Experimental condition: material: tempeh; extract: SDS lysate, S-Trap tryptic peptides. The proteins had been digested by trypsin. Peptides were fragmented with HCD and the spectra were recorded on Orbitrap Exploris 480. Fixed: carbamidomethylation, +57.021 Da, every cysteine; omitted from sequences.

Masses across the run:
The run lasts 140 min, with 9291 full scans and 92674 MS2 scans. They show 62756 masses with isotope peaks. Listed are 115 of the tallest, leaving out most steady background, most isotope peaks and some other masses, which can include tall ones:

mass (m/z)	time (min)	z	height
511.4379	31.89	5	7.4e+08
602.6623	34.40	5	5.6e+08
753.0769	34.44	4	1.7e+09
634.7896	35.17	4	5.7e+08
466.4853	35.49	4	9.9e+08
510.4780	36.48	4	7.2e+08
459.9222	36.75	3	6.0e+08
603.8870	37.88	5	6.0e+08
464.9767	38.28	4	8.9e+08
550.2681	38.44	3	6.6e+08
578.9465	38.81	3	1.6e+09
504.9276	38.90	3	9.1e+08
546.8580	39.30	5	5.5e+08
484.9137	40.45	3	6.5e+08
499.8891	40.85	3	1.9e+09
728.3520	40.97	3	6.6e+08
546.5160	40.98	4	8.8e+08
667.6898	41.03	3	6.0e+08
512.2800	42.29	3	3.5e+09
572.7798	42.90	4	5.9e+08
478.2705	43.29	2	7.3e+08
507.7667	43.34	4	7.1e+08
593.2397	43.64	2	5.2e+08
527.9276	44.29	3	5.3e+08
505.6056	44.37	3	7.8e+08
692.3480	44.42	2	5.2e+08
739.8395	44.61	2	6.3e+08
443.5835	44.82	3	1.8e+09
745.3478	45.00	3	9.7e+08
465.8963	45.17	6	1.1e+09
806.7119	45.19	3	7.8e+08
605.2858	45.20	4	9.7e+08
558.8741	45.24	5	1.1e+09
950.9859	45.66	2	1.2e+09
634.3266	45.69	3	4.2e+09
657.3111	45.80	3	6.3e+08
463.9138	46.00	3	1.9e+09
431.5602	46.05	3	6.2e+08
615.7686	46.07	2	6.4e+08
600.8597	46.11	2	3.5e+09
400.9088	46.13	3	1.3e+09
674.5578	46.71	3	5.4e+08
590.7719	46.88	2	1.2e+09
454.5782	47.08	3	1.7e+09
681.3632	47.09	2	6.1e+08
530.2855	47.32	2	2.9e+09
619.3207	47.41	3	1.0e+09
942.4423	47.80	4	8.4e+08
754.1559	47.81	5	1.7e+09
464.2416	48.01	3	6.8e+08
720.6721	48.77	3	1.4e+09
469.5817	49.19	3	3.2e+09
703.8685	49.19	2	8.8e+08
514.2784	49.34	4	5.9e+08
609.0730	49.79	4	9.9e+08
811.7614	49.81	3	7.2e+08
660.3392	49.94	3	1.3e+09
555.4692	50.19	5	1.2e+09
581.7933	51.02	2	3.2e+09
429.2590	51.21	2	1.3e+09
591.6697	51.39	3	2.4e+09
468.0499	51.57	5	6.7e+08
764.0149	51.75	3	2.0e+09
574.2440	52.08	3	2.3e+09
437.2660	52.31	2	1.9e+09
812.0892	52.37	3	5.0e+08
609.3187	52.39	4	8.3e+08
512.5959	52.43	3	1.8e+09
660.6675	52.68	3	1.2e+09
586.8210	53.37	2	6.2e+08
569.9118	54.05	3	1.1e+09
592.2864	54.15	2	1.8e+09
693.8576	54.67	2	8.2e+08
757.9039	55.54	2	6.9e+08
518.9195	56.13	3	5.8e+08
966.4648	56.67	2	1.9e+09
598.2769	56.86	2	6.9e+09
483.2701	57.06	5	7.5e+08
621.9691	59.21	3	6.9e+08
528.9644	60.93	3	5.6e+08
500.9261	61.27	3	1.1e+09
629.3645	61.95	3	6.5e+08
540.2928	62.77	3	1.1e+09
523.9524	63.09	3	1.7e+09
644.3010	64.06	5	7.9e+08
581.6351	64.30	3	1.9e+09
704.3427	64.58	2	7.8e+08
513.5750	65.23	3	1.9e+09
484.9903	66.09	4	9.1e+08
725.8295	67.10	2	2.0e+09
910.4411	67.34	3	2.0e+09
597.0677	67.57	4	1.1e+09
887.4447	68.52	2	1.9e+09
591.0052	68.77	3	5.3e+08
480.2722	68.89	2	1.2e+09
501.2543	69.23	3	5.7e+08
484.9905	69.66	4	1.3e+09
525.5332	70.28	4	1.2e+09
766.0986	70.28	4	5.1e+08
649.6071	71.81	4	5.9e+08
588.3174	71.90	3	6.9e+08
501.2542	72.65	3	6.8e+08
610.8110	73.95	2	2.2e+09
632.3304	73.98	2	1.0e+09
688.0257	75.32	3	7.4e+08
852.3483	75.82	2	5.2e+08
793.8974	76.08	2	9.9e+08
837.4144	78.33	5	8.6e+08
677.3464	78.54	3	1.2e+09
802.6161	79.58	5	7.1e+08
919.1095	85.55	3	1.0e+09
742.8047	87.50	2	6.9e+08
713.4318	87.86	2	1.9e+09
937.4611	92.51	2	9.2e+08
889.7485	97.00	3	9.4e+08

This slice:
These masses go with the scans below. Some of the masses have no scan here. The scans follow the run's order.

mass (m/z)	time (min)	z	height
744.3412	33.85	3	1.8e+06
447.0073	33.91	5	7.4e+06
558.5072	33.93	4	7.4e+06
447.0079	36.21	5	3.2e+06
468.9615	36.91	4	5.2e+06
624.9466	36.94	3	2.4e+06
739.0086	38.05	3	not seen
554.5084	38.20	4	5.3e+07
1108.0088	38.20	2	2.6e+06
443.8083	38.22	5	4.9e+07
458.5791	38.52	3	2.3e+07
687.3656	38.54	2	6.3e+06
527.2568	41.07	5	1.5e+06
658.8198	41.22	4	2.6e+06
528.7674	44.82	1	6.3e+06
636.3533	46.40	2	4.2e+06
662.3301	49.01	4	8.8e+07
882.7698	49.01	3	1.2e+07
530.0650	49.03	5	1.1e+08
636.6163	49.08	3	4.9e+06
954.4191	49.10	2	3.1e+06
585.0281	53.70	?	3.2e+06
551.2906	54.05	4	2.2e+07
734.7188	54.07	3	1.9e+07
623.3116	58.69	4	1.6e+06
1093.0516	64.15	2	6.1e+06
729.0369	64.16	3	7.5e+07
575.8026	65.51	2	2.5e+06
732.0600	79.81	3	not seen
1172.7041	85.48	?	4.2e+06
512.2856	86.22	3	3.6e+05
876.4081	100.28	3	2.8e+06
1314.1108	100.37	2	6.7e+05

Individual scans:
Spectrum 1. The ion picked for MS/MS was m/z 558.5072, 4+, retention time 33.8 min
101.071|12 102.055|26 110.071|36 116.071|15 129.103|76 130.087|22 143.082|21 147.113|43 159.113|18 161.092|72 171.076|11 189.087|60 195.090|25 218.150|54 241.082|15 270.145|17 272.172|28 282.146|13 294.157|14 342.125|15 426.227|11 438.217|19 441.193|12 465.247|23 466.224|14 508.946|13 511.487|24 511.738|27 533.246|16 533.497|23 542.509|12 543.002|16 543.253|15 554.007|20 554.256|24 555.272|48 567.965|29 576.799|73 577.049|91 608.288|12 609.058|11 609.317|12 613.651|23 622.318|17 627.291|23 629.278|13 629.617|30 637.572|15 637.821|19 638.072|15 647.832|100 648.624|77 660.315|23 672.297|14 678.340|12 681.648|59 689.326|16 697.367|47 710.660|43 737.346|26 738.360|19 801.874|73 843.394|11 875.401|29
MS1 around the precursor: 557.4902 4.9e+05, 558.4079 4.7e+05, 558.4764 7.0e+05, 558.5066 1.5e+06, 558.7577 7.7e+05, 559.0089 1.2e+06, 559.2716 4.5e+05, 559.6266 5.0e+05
Top candidate: TSVGHM[Oxidation]PSTKEEGHDFQEAK - 0.95
Assignments: 147.113: y1 +K, 218.150: y2 +A, 622.318: y5 +FQE, 737.346: y6 +D, 801.874: y14++, 875.401: y15++ +M[Oxidation], 629.617: y16+++ +H, 648.624: y17+++ +G, 681.648: y18+++ +V, 511.487: y18++++, 710.660: y19+++ +S, 533.246: y19++++, 189.087: b2 +TS, 629.278: b6, 129.103: y1-H2O, 130.087: y1-NH3, 843.394: y15-CH4SO++, 171.076: b2-H2O, 270.145: b3-H2O, 161.092: a2, 542.509: precursor-CH4SO++++, 554.007: precursor-H2O++++, 554.256: precursor-NH3++++, 195.090: int(GH), 294.157: int(VGH), 342.125: int(GHM[Oxidation]), 441.193: int(VGHM[Oxidation]), 101.071: Q immonium, 102.055: E immonium, 110.071: H immonium, 511.738: y18++++ isotope, 533.497: y19++++ isotope

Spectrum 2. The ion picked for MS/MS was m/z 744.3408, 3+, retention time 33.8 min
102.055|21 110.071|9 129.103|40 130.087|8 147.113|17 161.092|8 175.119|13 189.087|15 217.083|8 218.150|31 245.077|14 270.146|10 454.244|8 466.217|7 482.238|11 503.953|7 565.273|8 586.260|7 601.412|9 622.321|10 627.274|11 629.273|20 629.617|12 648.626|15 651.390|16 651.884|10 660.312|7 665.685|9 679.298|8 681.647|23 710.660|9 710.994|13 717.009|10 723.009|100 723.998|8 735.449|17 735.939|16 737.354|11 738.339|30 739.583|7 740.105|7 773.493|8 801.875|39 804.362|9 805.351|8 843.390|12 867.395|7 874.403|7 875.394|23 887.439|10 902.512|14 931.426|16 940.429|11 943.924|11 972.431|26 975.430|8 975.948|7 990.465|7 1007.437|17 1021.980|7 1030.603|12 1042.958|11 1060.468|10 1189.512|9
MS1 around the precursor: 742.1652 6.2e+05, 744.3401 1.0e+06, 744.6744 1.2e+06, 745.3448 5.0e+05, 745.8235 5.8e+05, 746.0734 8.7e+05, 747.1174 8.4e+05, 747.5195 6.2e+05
Same neutral mass as scan 1, at another charge and at about the same time. The peaks in common include that scan's y2, y5, y6, y14++, y15++, y17+++, y18+++ and y19+++.
Top candidate: TSVGHM[Oxidation]PSTKEEGHDFQEAK - 0.99
Assignments: 147.113: y1 +K, 218.150: y2 +A, 622.321: y5 +FQE, 737.354: y6 +D, 874.403: y7 +H, 931.426: y8 +G, 466.217: y8++, 1060.468: y9 +E, 1189.512: y10 +E, 801.875: y14++, 875.394: y15++ +M[Oxidation], 943.924: y16++ +H, 972.431: y17++ +G, 648.626: y17+++, 681.647: y18+++ +V, 710.660: y19+++ +S, 189.087: b2 +TS, 482.238: b5 +VGH, 629.273: b6 +M[Oxidation], 805.351: b15++, 1007.437: b18++ +FQE, 1042.958: b19++ +A, 129.103: y1-H2O, 130.087: y1-NH3, 586.260: y10-H2O++, 843.390: y15-CH4SO++, 940.429: y17-CH4SO++, 270.146: b3-H2O, 565.273: b6-CH4SO, 161.092: a2, 454.244: a5, 723.009: precursor-CH4SO+++, 738.339: precursor-H2O+++, 102.055: E immonium, 110.071: H immonium, 710.994: y19+++ isotope

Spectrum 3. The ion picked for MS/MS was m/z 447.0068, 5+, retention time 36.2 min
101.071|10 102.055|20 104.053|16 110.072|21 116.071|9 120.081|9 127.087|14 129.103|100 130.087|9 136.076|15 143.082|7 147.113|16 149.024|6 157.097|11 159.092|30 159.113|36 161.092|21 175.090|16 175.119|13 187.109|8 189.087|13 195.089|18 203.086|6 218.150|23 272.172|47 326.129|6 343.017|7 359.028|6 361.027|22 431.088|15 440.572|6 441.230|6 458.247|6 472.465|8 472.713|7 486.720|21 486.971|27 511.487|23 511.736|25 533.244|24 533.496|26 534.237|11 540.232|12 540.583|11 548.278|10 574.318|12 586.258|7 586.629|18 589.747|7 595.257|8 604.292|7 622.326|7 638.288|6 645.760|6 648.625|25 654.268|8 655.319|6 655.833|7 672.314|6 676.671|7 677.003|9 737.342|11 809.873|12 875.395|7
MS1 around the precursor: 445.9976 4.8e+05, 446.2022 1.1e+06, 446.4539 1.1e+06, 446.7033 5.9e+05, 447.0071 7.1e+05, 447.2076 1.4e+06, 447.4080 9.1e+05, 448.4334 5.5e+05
Same neutral mass as scan 1, in a different charge state, but 2 min later. A modification may sit on another residue here, which would move the fragments between the two sites. The peaks in common include that scan's b2, y1, y2, y5, y6, y15++ and y17+++.
Top candidate: TSVGHMP[Oxidation]STKEEGHDFQEAK - 0.50; alternatively TSVGHM[Oxidation]PSTKEEGHDFQEAK - 0.35; alternatively TSVGHMPSTKEEGH[Oxidation]DFQEAK - 0.05
Assignments under the best match: 147.113: y1 +K, 218.150: y2 +A, 622.326: y5 +FQE, 737.342: y6 +D, 595.257: y10++, 809.873: y14++, 875.395: y15++ +M, 648.625: y17+++ +GH, 189.087: b2 +TS, 586.258: b16+++, 129.103: y1-H2O, 130.087: y1-NH3, 161.092: a2, 326.129: int(GHM), 101.071: Q immonium, 102.055: E immonium, 104.053: M immonium, 110.072: H immonium, 120.081: F immonium

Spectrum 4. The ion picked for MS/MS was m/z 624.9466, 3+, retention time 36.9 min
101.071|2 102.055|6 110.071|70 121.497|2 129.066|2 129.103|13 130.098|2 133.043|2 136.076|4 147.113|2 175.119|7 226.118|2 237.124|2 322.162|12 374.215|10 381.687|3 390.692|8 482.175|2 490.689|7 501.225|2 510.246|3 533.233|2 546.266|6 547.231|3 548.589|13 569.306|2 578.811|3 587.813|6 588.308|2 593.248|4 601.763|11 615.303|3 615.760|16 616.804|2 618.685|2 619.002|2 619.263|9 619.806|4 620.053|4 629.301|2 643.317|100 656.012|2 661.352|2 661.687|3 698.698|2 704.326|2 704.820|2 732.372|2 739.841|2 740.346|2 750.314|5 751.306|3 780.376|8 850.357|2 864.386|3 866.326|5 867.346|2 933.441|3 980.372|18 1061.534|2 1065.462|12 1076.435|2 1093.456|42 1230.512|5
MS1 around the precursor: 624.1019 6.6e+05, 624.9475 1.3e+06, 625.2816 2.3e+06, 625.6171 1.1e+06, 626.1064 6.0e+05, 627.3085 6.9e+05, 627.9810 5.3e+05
Top candidate: NDDRDSYNLHPGDAQR - 0.99
Assignments: 175.119: y1 +R, 374.215: y3 +AQ, 546.266: y5 +GD, 643.317: y6 +P, 322.162: y6++, 780.376: y7 +H, 390.692: y7++, 629.301: y11++, 510.246: y13+++ +RD, 548.589: y14+++ +D, 866.326: b7, 980.372: b8 +N, 490.689: b8++, 1093.456: b9 +L, 547.231: b9++, 1230.512: b10 +H, 615.760: b10++, 750.314: b13++ +PGD, 381.687: y7-H2O++, 482.175: b8-NH3++, 1076.435: b9-NH3, 1065.462: a9, 101.071: Q immonium, 110.071: H immonium, 136.076: Y immonium

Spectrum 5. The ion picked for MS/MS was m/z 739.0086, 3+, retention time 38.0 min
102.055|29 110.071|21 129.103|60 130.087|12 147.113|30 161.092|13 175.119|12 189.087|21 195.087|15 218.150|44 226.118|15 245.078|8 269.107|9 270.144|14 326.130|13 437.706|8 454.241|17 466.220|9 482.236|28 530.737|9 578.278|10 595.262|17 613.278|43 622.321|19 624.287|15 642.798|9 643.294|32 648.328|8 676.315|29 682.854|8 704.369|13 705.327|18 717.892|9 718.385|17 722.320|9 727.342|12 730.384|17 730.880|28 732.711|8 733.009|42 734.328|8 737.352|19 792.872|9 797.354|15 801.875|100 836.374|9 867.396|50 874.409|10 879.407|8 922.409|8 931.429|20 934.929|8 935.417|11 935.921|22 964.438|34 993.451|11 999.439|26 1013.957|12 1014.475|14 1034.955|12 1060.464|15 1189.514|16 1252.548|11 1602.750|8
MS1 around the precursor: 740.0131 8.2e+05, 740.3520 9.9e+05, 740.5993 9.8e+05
Against scan 1, this peptide measures about 16.00 Da lighter. Shared peaks include that scan's b2, y1, y2, y5, y6 and y14++. Moved by the same mass, divided by the ion's charge: scan 1's b6 to 613.278, y15++ to 867.396, y17+++ to 643.294, y18+++ to 676.315, y19+++ to 705.327.
Top candidate: TSVGHMPSTKEEGHDFQEAK - 0.99
Assignments: 147.113: y1 +K, 218.150: y2 +A, 622.321: y5 +FQE, 737.352: y6 +D, 874.409: y7 +H, 437.706: y7++, 931.429: y8 +G, 466.220: y8++, 1060.464: y9 +E, 530.737: y9++, 1189.514: y10 +E, 595.262: y10++, 1602.750: y14, 801.875: y14++, 867.396: y15++ +M, 935.921: y16++ +H, 964.438: y17++ +G, 643.294: y17+++, 676.315: y18+++ +V, 705.327: y19+++ +S, 189.087: b2 +TS, 482.236: b5 +VGH, 613.278: b6 +M, 797.354: b8 +PS, 578.278: b11++ +TKE, 642.798: b12++ +E, 999.439: b18++, 1034.955: b19++ +A, 129.103: y1-H2O, 130.087: y1-NH3, 792.872: y14-H2O++, 270.144: b3-H2O, 161.092: a2, 454.241: a5, 733.009: precursor-H2O+++, 195.087: int(GH), 269.107: int(HM), 326.130: int(GHM), 102.055: E immonium, 110.071: H immonium

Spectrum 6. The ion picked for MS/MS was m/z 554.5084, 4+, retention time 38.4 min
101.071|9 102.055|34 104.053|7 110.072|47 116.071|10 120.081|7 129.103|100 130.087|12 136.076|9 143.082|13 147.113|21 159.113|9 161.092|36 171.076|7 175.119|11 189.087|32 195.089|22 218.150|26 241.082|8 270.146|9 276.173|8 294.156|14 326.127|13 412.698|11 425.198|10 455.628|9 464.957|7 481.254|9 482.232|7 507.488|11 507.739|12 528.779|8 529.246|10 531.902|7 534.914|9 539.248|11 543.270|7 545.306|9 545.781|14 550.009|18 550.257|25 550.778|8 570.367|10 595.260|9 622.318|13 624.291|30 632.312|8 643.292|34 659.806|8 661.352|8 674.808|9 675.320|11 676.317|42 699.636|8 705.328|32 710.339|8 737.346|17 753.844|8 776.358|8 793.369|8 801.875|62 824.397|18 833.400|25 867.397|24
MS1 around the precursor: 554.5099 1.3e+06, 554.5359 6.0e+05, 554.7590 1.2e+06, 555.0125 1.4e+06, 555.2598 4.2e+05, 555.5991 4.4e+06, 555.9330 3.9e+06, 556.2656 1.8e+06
The same neutral mass as scan 5, in a different charge state and at about the same time. Recurring here: that scan's y5, y6, y10++, y14++, y15++, y17+++, y18+++ and y19+++.
Top candidate: TSVGHMPSTKEEGHDFQEAK - 0.99
Assignments: 147.113: y1 +K, 218.150: y2 +A, 622.318: y5 +FQE, 737.346: y6 +D, 595.260: y10++, 801.875: y14++, 534.914: y14+++, 867.397: y15++ +M, 624.291: y16+++ +H, 643.292: y17+++ +G, 676.317: y18+++ +V, 507.488: y18++++, 705.328: y19+++ +S, 529.246: y19++++, 189.087: b2 +TS, 482.232: b5 +VGH, 710.339: b7 +MP, 531.902: b15+++, 129.103: y1-H2O, 130.087: y1-NH3, 793.369: y14-NH3++, 171.076: b2-H2O, 270.146: b3-H2O, 161.092: a2, 550.009: precursor-H2O++++, 550.257: precursor-NH3++++, 195.089: int(GH), 294.156: int(VGH), 326.127: int(GHM), 425.198: int(VGHM), 101.071: Q immonium, 102.055: E immonium, 104.053: M immonium, 110.072: H immonium, 120.081: F immonium, 507.739: y18++++ isotope

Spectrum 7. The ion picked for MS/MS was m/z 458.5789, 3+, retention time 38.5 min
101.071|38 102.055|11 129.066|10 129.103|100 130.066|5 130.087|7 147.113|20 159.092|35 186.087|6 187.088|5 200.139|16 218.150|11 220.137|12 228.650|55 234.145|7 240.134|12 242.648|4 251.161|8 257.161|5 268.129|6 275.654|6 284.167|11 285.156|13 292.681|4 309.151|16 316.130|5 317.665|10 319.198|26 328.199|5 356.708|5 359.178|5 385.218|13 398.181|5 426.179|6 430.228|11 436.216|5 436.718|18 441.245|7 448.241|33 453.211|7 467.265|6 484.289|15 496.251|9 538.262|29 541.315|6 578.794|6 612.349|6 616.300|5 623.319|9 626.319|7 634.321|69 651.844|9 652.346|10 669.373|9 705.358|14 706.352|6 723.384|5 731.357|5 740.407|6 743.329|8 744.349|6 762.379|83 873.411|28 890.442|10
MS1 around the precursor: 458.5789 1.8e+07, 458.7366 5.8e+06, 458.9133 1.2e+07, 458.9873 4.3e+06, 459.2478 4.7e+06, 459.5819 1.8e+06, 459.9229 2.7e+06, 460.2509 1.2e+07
Top candidate: AKQGVQGAWETAK - 0.99
Assignments: 147.113: y1 +K, 218.150: y2 +A, 319.198: y3 +T, 448.241: y4 +E, 634.321: y5 +W, 317.665: y5++, 705.358: y6 +A, 762.379: y7 +G, 890.442: y8 +Q, 651.844: y12++, 200.139: b2 +AK, 328.199: b3 +Q, 385.218: b4 +G, 484.289: b5 +V, 242.648: b5++, 612.349: b6 +Q, 669.373: b7 +G, 740.407: b8 +A, 578.794: b11++ +WET, 129.103: y1-H2O, 130.087: y1-NH3, 430.228: y4-H2O, 309.151: y5-NH3++, 873.411: y8-NH3, 436.718: y8-H2O++, 467.265: b5-NH3, 652.346: b7-NH3, 723.384: b8-NH3, 129.066: int(GA), 186.087: int(QG), 257.161: int(KQ), 285.156: int(QGV), 316.130: int(WE), 101.071: Q immonium, 102.055: E immonium, 159.092: W immonium

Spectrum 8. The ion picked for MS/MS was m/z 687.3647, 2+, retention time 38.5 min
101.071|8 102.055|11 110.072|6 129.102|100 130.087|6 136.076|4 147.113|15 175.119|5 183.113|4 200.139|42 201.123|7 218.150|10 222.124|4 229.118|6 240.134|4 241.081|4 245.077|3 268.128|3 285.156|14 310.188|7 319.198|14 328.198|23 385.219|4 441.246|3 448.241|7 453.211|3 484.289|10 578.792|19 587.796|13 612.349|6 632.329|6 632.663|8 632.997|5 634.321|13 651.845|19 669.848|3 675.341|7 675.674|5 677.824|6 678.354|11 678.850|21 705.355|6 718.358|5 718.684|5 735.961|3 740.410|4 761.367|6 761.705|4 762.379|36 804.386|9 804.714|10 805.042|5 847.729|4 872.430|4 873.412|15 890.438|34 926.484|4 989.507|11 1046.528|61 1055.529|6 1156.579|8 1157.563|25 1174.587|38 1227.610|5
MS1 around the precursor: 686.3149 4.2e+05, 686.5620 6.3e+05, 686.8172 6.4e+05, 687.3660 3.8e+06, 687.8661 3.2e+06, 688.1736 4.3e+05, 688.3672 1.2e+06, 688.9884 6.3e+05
Same neutral mass as scan 7, in a different charge state and at about the same time. Shared peaks include that scan's y2, y3, y4, y5, y6, y7, y8 and y12++.
Top candidate: AKQGVQGAWETAK - 0.99
Assignments: 147.113: y1 +K, 218.150: y2 +A, 319.198: y3 +T, 448.241: y4 +E, 634.321: y5 +W, 705.355: y6 +A, 762.379: y7 +G, 890.438: y8 +Q, 989.507: y9 +V, 1046.528: y10 +G, 1174.587: y11 +Q, 587.796: y11++, 651.845: y12++ +K, 200.139: b2 +AK, 328.198: b3 +Q, 385.219: b4 +G, 484.289: b5 +V, 612.349: b6 +Q, 740.410: b8 +GA, 926.484: b9 +W, 1055.529: b10 +E, 1156.579: b11 +T, 578.792: b11++, 1227.610: b12 +A, 129.102: y1-H2O, 130.087: y1-NH3, 201.123: y2-NH3, 872.430: y8-H2O, 873.412: y8-NH3, 1157.563: y11-NH3, 183.113: b2-NH3, 310.188: b3-H2O, 678.354: precursor-H2O++, 678.850: precursor-NH3++, 285.156: int(QGV), 101.071: Q immonium, 102.055: E immonium

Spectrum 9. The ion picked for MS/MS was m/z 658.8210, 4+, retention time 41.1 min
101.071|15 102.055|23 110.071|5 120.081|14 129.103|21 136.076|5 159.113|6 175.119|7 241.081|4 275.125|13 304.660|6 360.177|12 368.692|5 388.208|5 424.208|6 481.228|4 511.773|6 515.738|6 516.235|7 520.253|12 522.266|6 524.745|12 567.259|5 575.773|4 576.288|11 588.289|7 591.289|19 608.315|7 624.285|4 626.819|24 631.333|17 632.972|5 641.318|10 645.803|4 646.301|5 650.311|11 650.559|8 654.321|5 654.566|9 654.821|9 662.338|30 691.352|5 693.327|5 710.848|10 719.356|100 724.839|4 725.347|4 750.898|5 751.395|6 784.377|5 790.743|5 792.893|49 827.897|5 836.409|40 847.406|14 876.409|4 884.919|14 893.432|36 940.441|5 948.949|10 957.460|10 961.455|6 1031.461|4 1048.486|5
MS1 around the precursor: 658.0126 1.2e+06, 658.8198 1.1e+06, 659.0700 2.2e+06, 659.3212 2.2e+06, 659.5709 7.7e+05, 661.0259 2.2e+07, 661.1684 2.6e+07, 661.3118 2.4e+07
Top candidate: YRAEAQQNSFNATEAAKERYER - 0.99
Assignments: 175.119: y1 +R, 511.773: y8++, 626.819: y10++ +TE, 662.338: y11++ +A, 792.893: y13++ +FN, 836.409: y14++ +S, 893.432: y15++ +N, 957.460: y16++ +Q, 520.253: b4, 591.289: b5 +A, 719.356: b6 +Q, 360.177: b6++, 847.406: b7 +Q, 424.208: b7++, 961.455: b8 +N, 481.228: b8++, 1048.486: b9 +S, 524.745: b9++, 710.848: y12-NH3++, 784.377: y13-NH3++, 827.897: y14-NH3++, 884.919: y15-NH3++, 948.949: y16-NH3++, 1031.461: b9-NH3, 515.738: b9-H2O++, 516.235: b9-NH3++, 646.301: b11-H2O++, 691.352: a6, 654.321: precursor-H2O++++, 654.566: precursor-NH3++++, 101.071: Q immonium, 102.055: E immonium, 120.081: F immonium, 136.076: Y immonium, 654.821: precursor-NH3++++ isotope

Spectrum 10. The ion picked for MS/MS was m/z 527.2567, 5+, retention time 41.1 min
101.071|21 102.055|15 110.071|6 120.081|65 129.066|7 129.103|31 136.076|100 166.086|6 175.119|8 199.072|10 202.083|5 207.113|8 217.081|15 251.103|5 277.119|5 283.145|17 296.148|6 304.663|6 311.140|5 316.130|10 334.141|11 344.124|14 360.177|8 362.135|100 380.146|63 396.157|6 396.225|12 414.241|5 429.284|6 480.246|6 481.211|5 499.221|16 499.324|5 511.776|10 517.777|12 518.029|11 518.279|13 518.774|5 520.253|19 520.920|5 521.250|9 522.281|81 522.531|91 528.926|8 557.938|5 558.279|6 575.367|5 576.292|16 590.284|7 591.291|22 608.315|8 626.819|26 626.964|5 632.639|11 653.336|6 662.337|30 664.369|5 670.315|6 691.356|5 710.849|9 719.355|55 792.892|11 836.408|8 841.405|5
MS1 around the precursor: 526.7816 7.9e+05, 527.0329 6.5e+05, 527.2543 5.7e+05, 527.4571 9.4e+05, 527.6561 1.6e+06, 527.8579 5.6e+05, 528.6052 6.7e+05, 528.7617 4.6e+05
Same neutral mass as scan 9, at another charge and at about the same time. Recurring here: scan 9's b6, b6++, y1, y8++, y10++, y11++, y13++ and y14++.
Top candidate: YRAEAQQNSFNATEAAKERYER - 0.90
Assignments: 175.119: y1 +R, 511.776: y8++, 576.292: y9++ +E, 626.819: y10++ +T, 662.337: y11++ +A, 792.892: y13++ +FN, 528.926: y13+++, 836.408: y14++ +S, 557.938: y14+++, 520.253: b4, 591.291: b5 +A, 296.148: b5++, 719.355: b6 +Q, 360.177: b6++, 653.336: y11-H2O++, 710.849: y12-NH3++, 691.356: a6, 101.071: Q immonium, 102.055: E immonium, 120.081: F immonium, 136.076: Y immonium

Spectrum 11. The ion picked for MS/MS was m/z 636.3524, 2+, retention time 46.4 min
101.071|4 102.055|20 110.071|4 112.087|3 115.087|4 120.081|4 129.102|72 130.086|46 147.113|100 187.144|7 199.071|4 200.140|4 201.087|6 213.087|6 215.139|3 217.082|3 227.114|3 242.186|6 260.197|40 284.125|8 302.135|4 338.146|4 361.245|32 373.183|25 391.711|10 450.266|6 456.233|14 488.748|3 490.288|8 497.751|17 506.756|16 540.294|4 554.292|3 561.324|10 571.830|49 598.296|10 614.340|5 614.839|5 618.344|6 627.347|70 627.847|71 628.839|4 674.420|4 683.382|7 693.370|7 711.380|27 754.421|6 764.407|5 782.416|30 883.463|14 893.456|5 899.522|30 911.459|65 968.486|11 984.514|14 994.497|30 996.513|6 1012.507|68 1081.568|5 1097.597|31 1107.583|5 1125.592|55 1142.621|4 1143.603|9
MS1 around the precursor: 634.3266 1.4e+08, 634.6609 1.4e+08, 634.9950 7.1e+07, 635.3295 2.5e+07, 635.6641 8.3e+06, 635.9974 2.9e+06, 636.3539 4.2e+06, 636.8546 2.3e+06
Top candidate: ESRPGAIAETLK - 0.99
Assignments: 147.113: y1 +K, 260.197: y2 +L, 361.245: y3 +T, 490.288: y4 +E, 561.324: y5 +A, 899.522: y9, 450.266: y9++, 571.830: y11++ +SR, 217.082: b2 +ES, 373.183: b3 +R, 598.296: b6 +PGA, 711.380: b7 +I, 782.416: b8 +A, 391.711: b8++, 911.459: b9 +E, 456.233: b9++, 1012.507: b10 +T, 506.756: b10++, 1125.592: b11 +L, 129.102: y1-H2O, 130.086: y1-NH3, 242.186: y2-H2O, 199.071: b2-H2O, 693.370: b7-H2O, 764.407: b8-H2O, 893.456: b9-H2O, 994.497: b10-H2O, 497.751: b10-H2O++, 1107.583: b11-H2O, 554.292: b11-H2O++, 102.055: a1, 683.382: a7, 754.421: a8, 883.463: a9, 984.514: a10, 1097.597: a11, 627.347: precursor-H2O++, 187.144: int(TL-CO), 201.087: int(AE), 215.139: int(TL), 284.125: int(AET-H2O), 302.135: int(AET), 112.087: R-NH3 immonium, 627.847: precursor-H2O++ isotope

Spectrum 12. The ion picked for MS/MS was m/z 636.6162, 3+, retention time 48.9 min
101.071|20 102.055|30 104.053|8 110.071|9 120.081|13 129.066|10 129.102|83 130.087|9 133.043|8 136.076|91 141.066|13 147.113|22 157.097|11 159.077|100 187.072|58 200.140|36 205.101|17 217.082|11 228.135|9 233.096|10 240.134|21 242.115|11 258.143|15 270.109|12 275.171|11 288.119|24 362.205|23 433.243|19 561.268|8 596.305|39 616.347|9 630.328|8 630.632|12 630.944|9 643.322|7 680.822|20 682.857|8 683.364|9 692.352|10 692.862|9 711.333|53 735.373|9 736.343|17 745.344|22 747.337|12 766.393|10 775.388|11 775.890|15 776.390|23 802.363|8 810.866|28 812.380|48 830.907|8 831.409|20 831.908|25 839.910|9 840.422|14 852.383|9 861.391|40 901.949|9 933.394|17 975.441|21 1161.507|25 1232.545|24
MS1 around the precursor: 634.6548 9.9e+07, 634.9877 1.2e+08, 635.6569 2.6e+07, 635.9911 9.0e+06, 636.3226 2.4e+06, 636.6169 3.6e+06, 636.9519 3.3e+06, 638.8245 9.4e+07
Top candidate: DATMEKAGEYTDYASQK - 0.99
Assignments: 147.113: y1 +K, 275.171: y2 +Q, 362.205: y3 +S, 433.243: y4 +A, 596.305: y5 +Y, 711.333: y6 +D, 812.380: y7 +T, 975.441: y8 +Y, 1161.507: y10 +GE, 1232.545: y11 +A, 680.822: y12++ +K, 745.344: y13++ +E, 810.866: y14++ +M, 861.391: y15++ +T, 187.072: b2 +DA, 288.119: b3 +T, 747.337: b7, 933.394: b9 +GE, 129.102: y1-H2O, 130.087: y1-NH3, 258.143: y2-NH3, 736.343: y13-H2O++, 852.383: y15-H2O++, 270.109: b3-H2O, 159.077: a2, 630.944: precursor-NH3+++, 129.066: int(AG), 200.140: int(KA), 205.101: int(TM-CO), 217.082: int(TD), 233.096: int(TM), 101.071: Q immonium, 102.055: E immonium, 104.053: M immonium, 136.076: Y immonium

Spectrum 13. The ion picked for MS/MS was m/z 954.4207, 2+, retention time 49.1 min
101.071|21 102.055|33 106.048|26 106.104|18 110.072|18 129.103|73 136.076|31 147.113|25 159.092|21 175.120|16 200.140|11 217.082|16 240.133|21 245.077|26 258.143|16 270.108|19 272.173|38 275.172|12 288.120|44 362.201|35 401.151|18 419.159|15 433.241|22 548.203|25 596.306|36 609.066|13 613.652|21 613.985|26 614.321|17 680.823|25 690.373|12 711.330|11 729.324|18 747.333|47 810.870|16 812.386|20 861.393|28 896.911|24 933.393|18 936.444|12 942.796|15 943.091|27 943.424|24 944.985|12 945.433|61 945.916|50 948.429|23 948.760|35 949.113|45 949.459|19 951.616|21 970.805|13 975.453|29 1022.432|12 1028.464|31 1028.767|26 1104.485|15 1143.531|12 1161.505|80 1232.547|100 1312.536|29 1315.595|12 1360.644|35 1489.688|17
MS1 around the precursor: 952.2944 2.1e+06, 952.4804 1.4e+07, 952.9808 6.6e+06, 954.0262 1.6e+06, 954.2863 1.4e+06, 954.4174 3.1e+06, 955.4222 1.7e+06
Same neutral mass as scan 12, in a different charge state and at about the same time. Recurring here: that scan's y6, y7, y8, y10, y11, y12++, y14++ and y15++.
Top candidate: DATMEKAGEYTDYASQK - 0.99
Assignments: 147.113: y1 +K, 275.172: y2 +Q, 362.201: y3 +S, 433.241: y4 +A, 596.306: y5 +Y, 711.330: y6 +D, 812.386: y7 +T, 975.453: y8 +Y, 1104.485: y9 +E, 1161.505: y10 +G, 1232.547: y11 +A, 1360.644: y12 +K, 680.823: y12++, 1489.688: y13 +E, 810.870: y14++ +M, 861.393: y15++ +T, 896.911: y16++ +A, 288.120: b3 +DAT, 419.159: b4 +M, 548.203: b5 +E, 747.333: b7 +KA, 933.393: b9 +GE, 1312.536: b12 +YTD, 129.103: y1-H2O, 258.143: y2-NH3, 270.108: b3-H2O, 401.151: b4-H2O, 729.324: b7-H2O, 945.433: precursor-H2O++, 945.916: precursor-NH3++, 200.140: int(KA), 217.082: int(TD), 101.071: Q immonium, 102.055: E immonium, 136.076: Y immonium

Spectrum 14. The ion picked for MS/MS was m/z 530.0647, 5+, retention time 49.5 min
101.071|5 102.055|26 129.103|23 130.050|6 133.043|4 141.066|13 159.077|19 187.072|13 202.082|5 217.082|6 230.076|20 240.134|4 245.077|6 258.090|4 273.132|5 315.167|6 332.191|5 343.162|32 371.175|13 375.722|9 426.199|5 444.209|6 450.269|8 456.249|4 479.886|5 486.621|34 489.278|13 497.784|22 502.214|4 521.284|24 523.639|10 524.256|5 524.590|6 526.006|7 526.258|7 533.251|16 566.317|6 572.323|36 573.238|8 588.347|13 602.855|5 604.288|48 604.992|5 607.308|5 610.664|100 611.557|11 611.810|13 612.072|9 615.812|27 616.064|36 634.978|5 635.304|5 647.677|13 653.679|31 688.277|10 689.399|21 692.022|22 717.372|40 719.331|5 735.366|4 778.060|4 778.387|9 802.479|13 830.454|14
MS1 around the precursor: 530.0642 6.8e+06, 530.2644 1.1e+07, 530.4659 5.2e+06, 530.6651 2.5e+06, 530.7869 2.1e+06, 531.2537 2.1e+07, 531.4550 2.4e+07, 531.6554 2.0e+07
Top candidate: GEKEEDEDEQPRPIPFPRPQPR - 0.99
Assignments: 375.722: y6++, 497.784: y8++ +PF, 332.191: y8+++, 602.855: y10++ +PI, 486.621: y12+++ +PR, 572.323: y14+++ +EQ, 610.664: y15+++ +D, 653.679: y16+++ +E, 692.022: y17+++ +D, 187.072: b2 +GE, 315.167: b3 +K, 444.209: b4 +E, 688.277: b6 +ED, 426.199: b4-H2O, 159.077: a2, 502.214: int(KEED), 101.071: Q immonium, 102.055: E immonium

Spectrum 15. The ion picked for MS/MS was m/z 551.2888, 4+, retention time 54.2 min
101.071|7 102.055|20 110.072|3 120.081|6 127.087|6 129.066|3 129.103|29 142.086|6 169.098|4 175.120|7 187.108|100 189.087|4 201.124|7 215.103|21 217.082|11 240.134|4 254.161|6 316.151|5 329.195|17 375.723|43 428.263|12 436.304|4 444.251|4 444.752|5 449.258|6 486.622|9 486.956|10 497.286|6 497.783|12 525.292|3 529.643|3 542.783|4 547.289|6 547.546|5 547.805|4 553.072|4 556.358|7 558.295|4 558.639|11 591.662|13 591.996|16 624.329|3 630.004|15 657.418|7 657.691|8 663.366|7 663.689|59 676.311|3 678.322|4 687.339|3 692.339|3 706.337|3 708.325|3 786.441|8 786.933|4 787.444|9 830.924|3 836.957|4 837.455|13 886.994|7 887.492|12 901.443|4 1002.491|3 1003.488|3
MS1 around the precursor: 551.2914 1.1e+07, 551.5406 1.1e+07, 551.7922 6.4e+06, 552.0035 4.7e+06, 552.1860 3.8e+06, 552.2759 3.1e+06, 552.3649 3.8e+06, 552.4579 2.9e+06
Top candidate: DVTDVTGDRGVTVTETKVPGR - 0.90
Assignments: 175.120: y1 +R, 329.195: y3 +PG, 428.263: y4 +V, 556.358: y5 +K, 786.441: y7 +ET, 887.492: y8 +T, 444.251: y8++, 836.957: y16++, 215.103: b2 +DV, 316.151: b3 +T, 187.108: a2, 102.055: E immonium

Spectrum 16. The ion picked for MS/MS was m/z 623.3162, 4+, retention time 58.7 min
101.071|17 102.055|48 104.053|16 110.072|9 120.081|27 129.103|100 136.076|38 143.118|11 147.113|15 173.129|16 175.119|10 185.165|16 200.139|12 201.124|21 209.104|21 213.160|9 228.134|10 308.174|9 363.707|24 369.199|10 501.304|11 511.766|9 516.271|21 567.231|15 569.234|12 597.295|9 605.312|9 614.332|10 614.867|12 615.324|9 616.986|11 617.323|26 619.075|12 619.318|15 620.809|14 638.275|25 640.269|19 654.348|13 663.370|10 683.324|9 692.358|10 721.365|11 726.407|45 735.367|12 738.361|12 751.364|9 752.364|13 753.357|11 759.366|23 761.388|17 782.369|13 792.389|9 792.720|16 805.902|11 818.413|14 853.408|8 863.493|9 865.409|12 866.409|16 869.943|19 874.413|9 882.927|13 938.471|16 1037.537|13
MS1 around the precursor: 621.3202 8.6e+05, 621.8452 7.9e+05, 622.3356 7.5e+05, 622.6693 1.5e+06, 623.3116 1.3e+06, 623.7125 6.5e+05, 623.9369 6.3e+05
Top candidate: SGTRN[Deamidated]KEYLTVGVDNEPIFHGR - 0.60
Assignments: 175.119: y1 +R, 369.199: y3 +HG, 516.271: y4 +F, 726.407: y6 +PI, 363.707: y6++, 620.809: y11++, 761.388: b14++, 818.413: b15++ +N, 882.927: b16++ +E, 874.413: b16-NH3++, 102.055: E immonium, 110.072: H immonium, 120.081: F immonium, 136.076: Y immonium

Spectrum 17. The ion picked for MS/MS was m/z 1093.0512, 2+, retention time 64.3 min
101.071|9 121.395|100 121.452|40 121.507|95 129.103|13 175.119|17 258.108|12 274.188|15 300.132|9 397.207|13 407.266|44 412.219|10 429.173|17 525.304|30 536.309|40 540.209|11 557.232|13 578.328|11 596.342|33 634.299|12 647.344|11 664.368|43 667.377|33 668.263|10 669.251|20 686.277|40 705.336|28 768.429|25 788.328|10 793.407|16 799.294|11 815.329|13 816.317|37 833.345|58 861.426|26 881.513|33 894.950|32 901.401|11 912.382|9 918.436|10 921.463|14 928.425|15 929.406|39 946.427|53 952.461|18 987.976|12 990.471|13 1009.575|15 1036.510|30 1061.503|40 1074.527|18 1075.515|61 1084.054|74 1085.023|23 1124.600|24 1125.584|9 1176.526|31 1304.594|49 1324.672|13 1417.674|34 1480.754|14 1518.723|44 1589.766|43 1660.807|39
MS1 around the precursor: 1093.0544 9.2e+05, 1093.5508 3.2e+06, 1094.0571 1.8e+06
Top candidate: LPADKAATLQDAEGVACAEVR - 0.99
Assignments: 175.119: y1 +R, 274.188: y2 +V, 634.299: y5 +CAE, 705.336: y6 +A, 861.426: y8 +GV, 990.471: y9 +E, 1061.503: y10 +A, 1176.526: y11 +D, 1304.594: y12 +Q, 1417.674: y13 +L, 1518.723: y14 +T, 1589.766: y15 +A, 1660.807: y16 +A, 894.950: y17++ +K, 952.461: y18++ +D, 987.976: y19++ +A, 1036.510: y20++ +P, 397.207: b4, 525.304: b5 +K, 596.342: b6 +A, 667.377: b7 +A, 768.429: b8 +T, 881.513: b9 +L, 1009.575: b10 +Q, 1124.600: b11 +D, 1324.672: b13 +AE, 1480.754: b15 +GV, 578.328: b6-H2O, 1084.054: precursor-H2O++, 258.108: int(AEG), 412.219: int(PADK), 101.071: Q immonium

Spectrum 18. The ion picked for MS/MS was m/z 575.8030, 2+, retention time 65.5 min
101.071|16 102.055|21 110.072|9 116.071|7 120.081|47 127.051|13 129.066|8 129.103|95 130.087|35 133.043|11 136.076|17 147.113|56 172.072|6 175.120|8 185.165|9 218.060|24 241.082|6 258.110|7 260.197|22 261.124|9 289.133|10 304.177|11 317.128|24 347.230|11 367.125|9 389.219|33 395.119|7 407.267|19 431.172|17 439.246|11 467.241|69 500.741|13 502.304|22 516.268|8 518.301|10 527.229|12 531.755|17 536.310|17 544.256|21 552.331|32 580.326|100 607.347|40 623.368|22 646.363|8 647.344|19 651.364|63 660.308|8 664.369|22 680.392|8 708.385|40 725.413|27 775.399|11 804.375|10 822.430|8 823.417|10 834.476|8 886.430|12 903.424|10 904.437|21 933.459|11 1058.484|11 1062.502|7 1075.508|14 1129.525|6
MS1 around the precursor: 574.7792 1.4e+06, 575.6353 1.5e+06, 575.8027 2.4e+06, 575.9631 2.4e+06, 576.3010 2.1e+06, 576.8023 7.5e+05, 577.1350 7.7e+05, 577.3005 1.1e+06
Top candidate: CGVNIPYKIS - 0.90; alternatively CGVNLPYKIS - 0.10
Assignments under the best match: 347.230: y3 +KIS, 607.347: y5 +PY, 304.177: y5++, 834.476: y7 +NI, 218.060: b2 +CG, 317.128: b3 +V, 431.172: b4 +N, 544.256: b5 +I, 804.375: b7 +PY, 527.229: b5-NH3, 133.043: a1, 289.133: a3, 136.076: Y immonium

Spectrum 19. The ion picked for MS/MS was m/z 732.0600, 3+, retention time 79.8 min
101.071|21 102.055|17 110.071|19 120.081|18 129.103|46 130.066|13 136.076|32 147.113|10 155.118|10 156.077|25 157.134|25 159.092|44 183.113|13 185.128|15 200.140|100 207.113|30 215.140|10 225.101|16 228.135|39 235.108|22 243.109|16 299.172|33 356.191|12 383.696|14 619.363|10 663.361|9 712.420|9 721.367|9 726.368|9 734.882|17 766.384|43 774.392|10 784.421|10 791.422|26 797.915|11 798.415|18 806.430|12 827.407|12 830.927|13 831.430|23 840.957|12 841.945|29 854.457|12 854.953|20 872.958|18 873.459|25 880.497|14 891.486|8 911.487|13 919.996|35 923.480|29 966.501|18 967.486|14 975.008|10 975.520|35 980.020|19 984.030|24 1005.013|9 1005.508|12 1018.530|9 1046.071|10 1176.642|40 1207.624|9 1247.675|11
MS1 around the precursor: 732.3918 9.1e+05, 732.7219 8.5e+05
Top candidate: NIQGVAGLGHAPISLPNQLASH - 0.99
Assignments: 156.077: y1 +H, 243.109: y2 +S, 766.384: y7, 383.696: y7++, 966.501: y9 +SL, 1176.642: y11 +PI, 1247.675: y12 +A, 806.430: y16++, 841.945: y17++ +A, 891.486: y18++ +V, 919.996: y19++ +G, 984.030: y20++ +Q, 228.135: b2 +NI, 356.191: b3 +Q, 1018.530: b11, 225.101: y2-H2O, 797.915: y16-NH3++, 911.487: y19-NH3++, 975.008: y20-H2O++, 975.520: y20-NH3++, 200.140: a2, 157.134: int(LA-CO), 185.128: int(LA), 299.172: int(IQG), 101.071: Q immonium, 110.071: H immonium, 798.415: y16-NH3++ isotope

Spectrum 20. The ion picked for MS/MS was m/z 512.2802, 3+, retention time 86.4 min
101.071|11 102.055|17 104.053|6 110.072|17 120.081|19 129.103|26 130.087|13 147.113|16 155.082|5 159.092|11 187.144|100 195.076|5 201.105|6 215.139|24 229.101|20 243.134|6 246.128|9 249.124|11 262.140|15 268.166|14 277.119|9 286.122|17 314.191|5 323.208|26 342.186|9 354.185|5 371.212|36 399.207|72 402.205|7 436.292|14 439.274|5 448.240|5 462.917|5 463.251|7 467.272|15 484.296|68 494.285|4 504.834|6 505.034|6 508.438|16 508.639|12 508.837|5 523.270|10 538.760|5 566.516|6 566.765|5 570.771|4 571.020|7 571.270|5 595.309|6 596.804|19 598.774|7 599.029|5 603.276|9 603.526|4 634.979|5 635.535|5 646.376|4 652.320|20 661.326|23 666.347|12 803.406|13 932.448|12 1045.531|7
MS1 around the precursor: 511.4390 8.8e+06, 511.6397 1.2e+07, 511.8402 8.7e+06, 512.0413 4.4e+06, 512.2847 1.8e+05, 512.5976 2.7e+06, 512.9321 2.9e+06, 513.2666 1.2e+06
Top candidate: unknown

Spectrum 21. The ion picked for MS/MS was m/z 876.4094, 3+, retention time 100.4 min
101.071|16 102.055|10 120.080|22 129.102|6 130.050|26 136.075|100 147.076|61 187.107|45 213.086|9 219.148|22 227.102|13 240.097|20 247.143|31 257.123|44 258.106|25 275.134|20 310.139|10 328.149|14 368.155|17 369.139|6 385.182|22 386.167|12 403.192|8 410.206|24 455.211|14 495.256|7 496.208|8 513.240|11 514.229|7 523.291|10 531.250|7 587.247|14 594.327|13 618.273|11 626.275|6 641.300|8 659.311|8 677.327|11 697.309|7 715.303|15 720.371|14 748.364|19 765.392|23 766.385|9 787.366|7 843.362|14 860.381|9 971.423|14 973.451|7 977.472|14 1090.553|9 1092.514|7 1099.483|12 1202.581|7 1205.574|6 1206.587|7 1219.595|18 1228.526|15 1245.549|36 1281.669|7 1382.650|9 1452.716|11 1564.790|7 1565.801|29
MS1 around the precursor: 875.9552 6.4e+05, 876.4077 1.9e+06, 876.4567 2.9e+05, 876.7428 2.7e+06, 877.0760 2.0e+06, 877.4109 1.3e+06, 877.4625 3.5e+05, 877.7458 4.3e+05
Top candidate: VFYLAGNPDIEYPETMQQQQQQ - 0.99
Assignments: 147.076: y1 +Q, 275.134: y2 +Q, 403.192: y3 +Q, 531.250: y4 +Q, 659.311: y5 +Q, 787.366: y6 +Q, 1245.549: y10, 247.143: b2 +VF, 410.206: b3 +Y, 523.291: b4 +L, 594.327: b5 +A, 765.392: b7 +GN, 977.472: b9 +PD, 1090.553: b10 +I, 1219.595: b11 +E, 1382.650: b12 +Y, 130.050: y1-NH3, 257.123: y2-H2O, 258.106: y2-NH3, 385.182: y3-H2O, 386.167: y3-NH3, 513.240: y4-H2O, 514.229: y4-NH3, 1228.526: y10-NH3, 748.364: b7-NH3, 219.148: a2, 213.086: int(PD), 227.102: int(PE), 310.139: int(PET-H2O), 328.149: int(PET), 455.211: int(PDIE), 495.256: int(FYLA), 587.247: int(PETMQ), 618.273: int(PDIEY), 715.303: int(PETMQQ), 101.071: Q immonium, 102.055: E immonium, 120.080: F immonium, 136.075: Y immonium

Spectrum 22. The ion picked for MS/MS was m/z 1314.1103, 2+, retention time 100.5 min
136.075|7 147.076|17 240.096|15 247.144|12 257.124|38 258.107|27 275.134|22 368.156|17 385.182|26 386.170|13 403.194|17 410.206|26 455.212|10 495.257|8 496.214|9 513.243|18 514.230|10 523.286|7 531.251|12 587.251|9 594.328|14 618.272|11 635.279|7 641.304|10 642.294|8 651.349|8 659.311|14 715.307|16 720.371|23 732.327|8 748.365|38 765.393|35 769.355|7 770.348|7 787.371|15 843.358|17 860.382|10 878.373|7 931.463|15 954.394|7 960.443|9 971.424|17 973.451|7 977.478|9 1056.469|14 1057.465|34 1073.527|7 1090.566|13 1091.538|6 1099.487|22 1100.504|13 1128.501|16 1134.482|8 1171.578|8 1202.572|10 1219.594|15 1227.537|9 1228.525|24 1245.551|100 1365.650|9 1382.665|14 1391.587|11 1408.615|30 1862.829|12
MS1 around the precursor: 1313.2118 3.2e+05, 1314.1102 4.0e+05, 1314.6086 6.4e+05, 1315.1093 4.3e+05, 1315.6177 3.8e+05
The same neutral mass as scan 21, in a different charge state and at about the same time. The peaks in common include scan 21's b12, y1, y2, y3, y4, y5, y6 and y10.
Top candidate: VFYLAGNPDIEYPETMQQQQQQ - 0.99
Assignments: 147.076: y1 +Q, 275.134: y2 +Q, 403.194: y3 +Q, 531.251: y4 +Q, 659.311: y5 +Q, 787.371: y6 +Q, 1245.551: y10, 1408.615: y11 +Y, 1862.829: y15, 247.144: b2 +VF, 410.206: b3 +Y, 523.286: b4 +L, 594.328: b5 +A, 651.349: b6 +G, 765.393: b7 +N, 977.478: b9 +PD, 1090.566: b10 +I, 1219.594: b11 +E, 1382.665: b12 +Y, 257.124: y2-H2O, 258.107: y2-NH3, 385.182: y3-H2O, 386.170: y3-NH3, 513.243: y4-H2O, 514.230: y4-NH3, 770.348: y6-NH3, 1227.537: y10-H2O, 1228.525: y10-NH3, 1391.587: y11-NH3, 748.365: b7-NH3, 960.443: b9-NH3, 1073.527: b10-NH3, 1202.572: b11-NH3, 1365.650: b12-NH3, 455.212: int(PDIE), 495.257: int(FYLA), 587.251: int(PETMQ), 618.272: int(PDIEY), 715.307: int(PETMQQ), 136.075: Y immonium

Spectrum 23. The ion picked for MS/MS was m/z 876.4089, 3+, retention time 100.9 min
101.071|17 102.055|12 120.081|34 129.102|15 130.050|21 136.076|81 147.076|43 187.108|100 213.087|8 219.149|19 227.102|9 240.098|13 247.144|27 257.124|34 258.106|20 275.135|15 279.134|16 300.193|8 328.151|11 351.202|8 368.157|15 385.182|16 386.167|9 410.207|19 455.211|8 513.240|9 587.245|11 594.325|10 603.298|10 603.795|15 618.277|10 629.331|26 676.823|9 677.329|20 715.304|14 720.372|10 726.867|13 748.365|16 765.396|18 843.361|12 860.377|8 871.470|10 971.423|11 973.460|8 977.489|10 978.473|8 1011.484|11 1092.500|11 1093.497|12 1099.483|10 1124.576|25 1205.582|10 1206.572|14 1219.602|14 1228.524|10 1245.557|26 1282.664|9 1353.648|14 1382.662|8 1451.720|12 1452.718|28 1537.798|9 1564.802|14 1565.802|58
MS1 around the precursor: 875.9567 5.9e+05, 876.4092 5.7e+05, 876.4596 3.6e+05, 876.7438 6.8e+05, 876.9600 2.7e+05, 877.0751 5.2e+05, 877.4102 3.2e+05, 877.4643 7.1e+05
Same neutral mass as scan 22, in a different charge state and at about the same time. Recurring here: that scan's b3, b5, b7, b11, b12, y1, y2 and y10.
Top candidate: VFYLAGNPDIEYPETMQQQQQQ - 0.90
Assignments: 147.076: y1 +Q, 275.135: y2 +Q, 1245.557: y10, 247.144: b2 +VF, 410.207: b3 +Y, 594.325: b5 +LA, 765.396: b7 +GN, 1219.602: b11, 1382.662: b12 +Y, 130.050: y1-NH3, 257.124: y2-H2O, 258.106: y2-NH3, 385.182: y3-H2O, 386.167: y3-NH3, 513.240: y4-H2O, 1228.524: y10-NH3, 748.365: b7-NH3, 219.149: a2, 328.151: int(PET), 455.211: int(PDIE), 587.245: int(PETMQ), 618.277: int(PDIEY), 715.304: int(PETMQQ), 101.071: Q immonium, 102.055: E immonium, 120.081: F immonium, 136.076: Y immonium

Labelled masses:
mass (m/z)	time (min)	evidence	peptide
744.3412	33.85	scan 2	TSVGHM[Oxidation]PSTKEEGHDFQEAK
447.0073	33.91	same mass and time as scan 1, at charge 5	TSVGHM[Oxidation]PSTKEEGHDFQEAK
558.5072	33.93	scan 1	TSVGHM[Oxidation]PSTKEEGHDFQEAK
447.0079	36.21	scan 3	TSVGHMP[Oxidation]STKEEGHDFQEAK (site uncertain)
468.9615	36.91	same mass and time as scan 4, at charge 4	NDDRDSYNLHPGDAQR
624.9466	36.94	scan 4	NDDRDSYNLHPGDAQR
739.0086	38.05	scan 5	TSVGHMPSTKEEGHDFQEAK
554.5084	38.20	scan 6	TSVGHMPSTKEEGHDFQEAK
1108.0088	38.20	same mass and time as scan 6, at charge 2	TSVGHMPSTKEEGHDFQEAK
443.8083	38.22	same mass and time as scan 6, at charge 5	TSVGHMPSTKEEGHDFQEAK
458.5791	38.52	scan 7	AKQGVQGAWETAK
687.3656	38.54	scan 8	AKQGVQGAWETAK
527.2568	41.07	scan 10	YRAEAQQNSFNATEAAKERYER
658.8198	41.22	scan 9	YRAEAQQNSFNATEAAKERYER
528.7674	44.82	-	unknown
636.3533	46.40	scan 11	ESRPGAIAETLK
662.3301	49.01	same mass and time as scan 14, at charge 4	GEKEEDEDEQPRPIPFPRPQPR
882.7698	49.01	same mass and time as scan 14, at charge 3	GEKEEDEDEQPRPIPFPRPQPR
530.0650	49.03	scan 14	GEKEEDEDEQPRPIPFPRPQPR
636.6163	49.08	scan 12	DATMEKAGEYTDYASQK
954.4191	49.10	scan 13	DATMEKAGEYTDYASQK
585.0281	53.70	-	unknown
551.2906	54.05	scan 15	DVTDVTGDRGVTVTETKVPGR
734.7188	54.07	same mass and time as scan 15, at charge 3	DVTDVTGDRGVTVTETKVPGR
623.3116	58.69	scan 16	SGTRN[Deamidated]KEYLTVGVDNEPIFHGR (uncertain)
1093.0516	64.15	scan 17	LPADKAATLQDAEGVACAEVR
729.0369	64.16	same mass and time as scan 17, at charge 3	LPADKAATLQDAEGVACAEVR
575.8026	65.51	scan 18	CGVNIPYKIS
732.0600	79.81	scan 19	NIQGVAGLGHAPISLPNQLASH
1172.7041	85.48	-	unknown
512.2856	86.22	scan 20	unknown
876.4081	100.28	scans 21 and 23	VFYLAGNPDIEYPETMQQQQQQ
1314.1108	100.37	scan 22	VFYLAGNPDIEYPETMQQQQQQ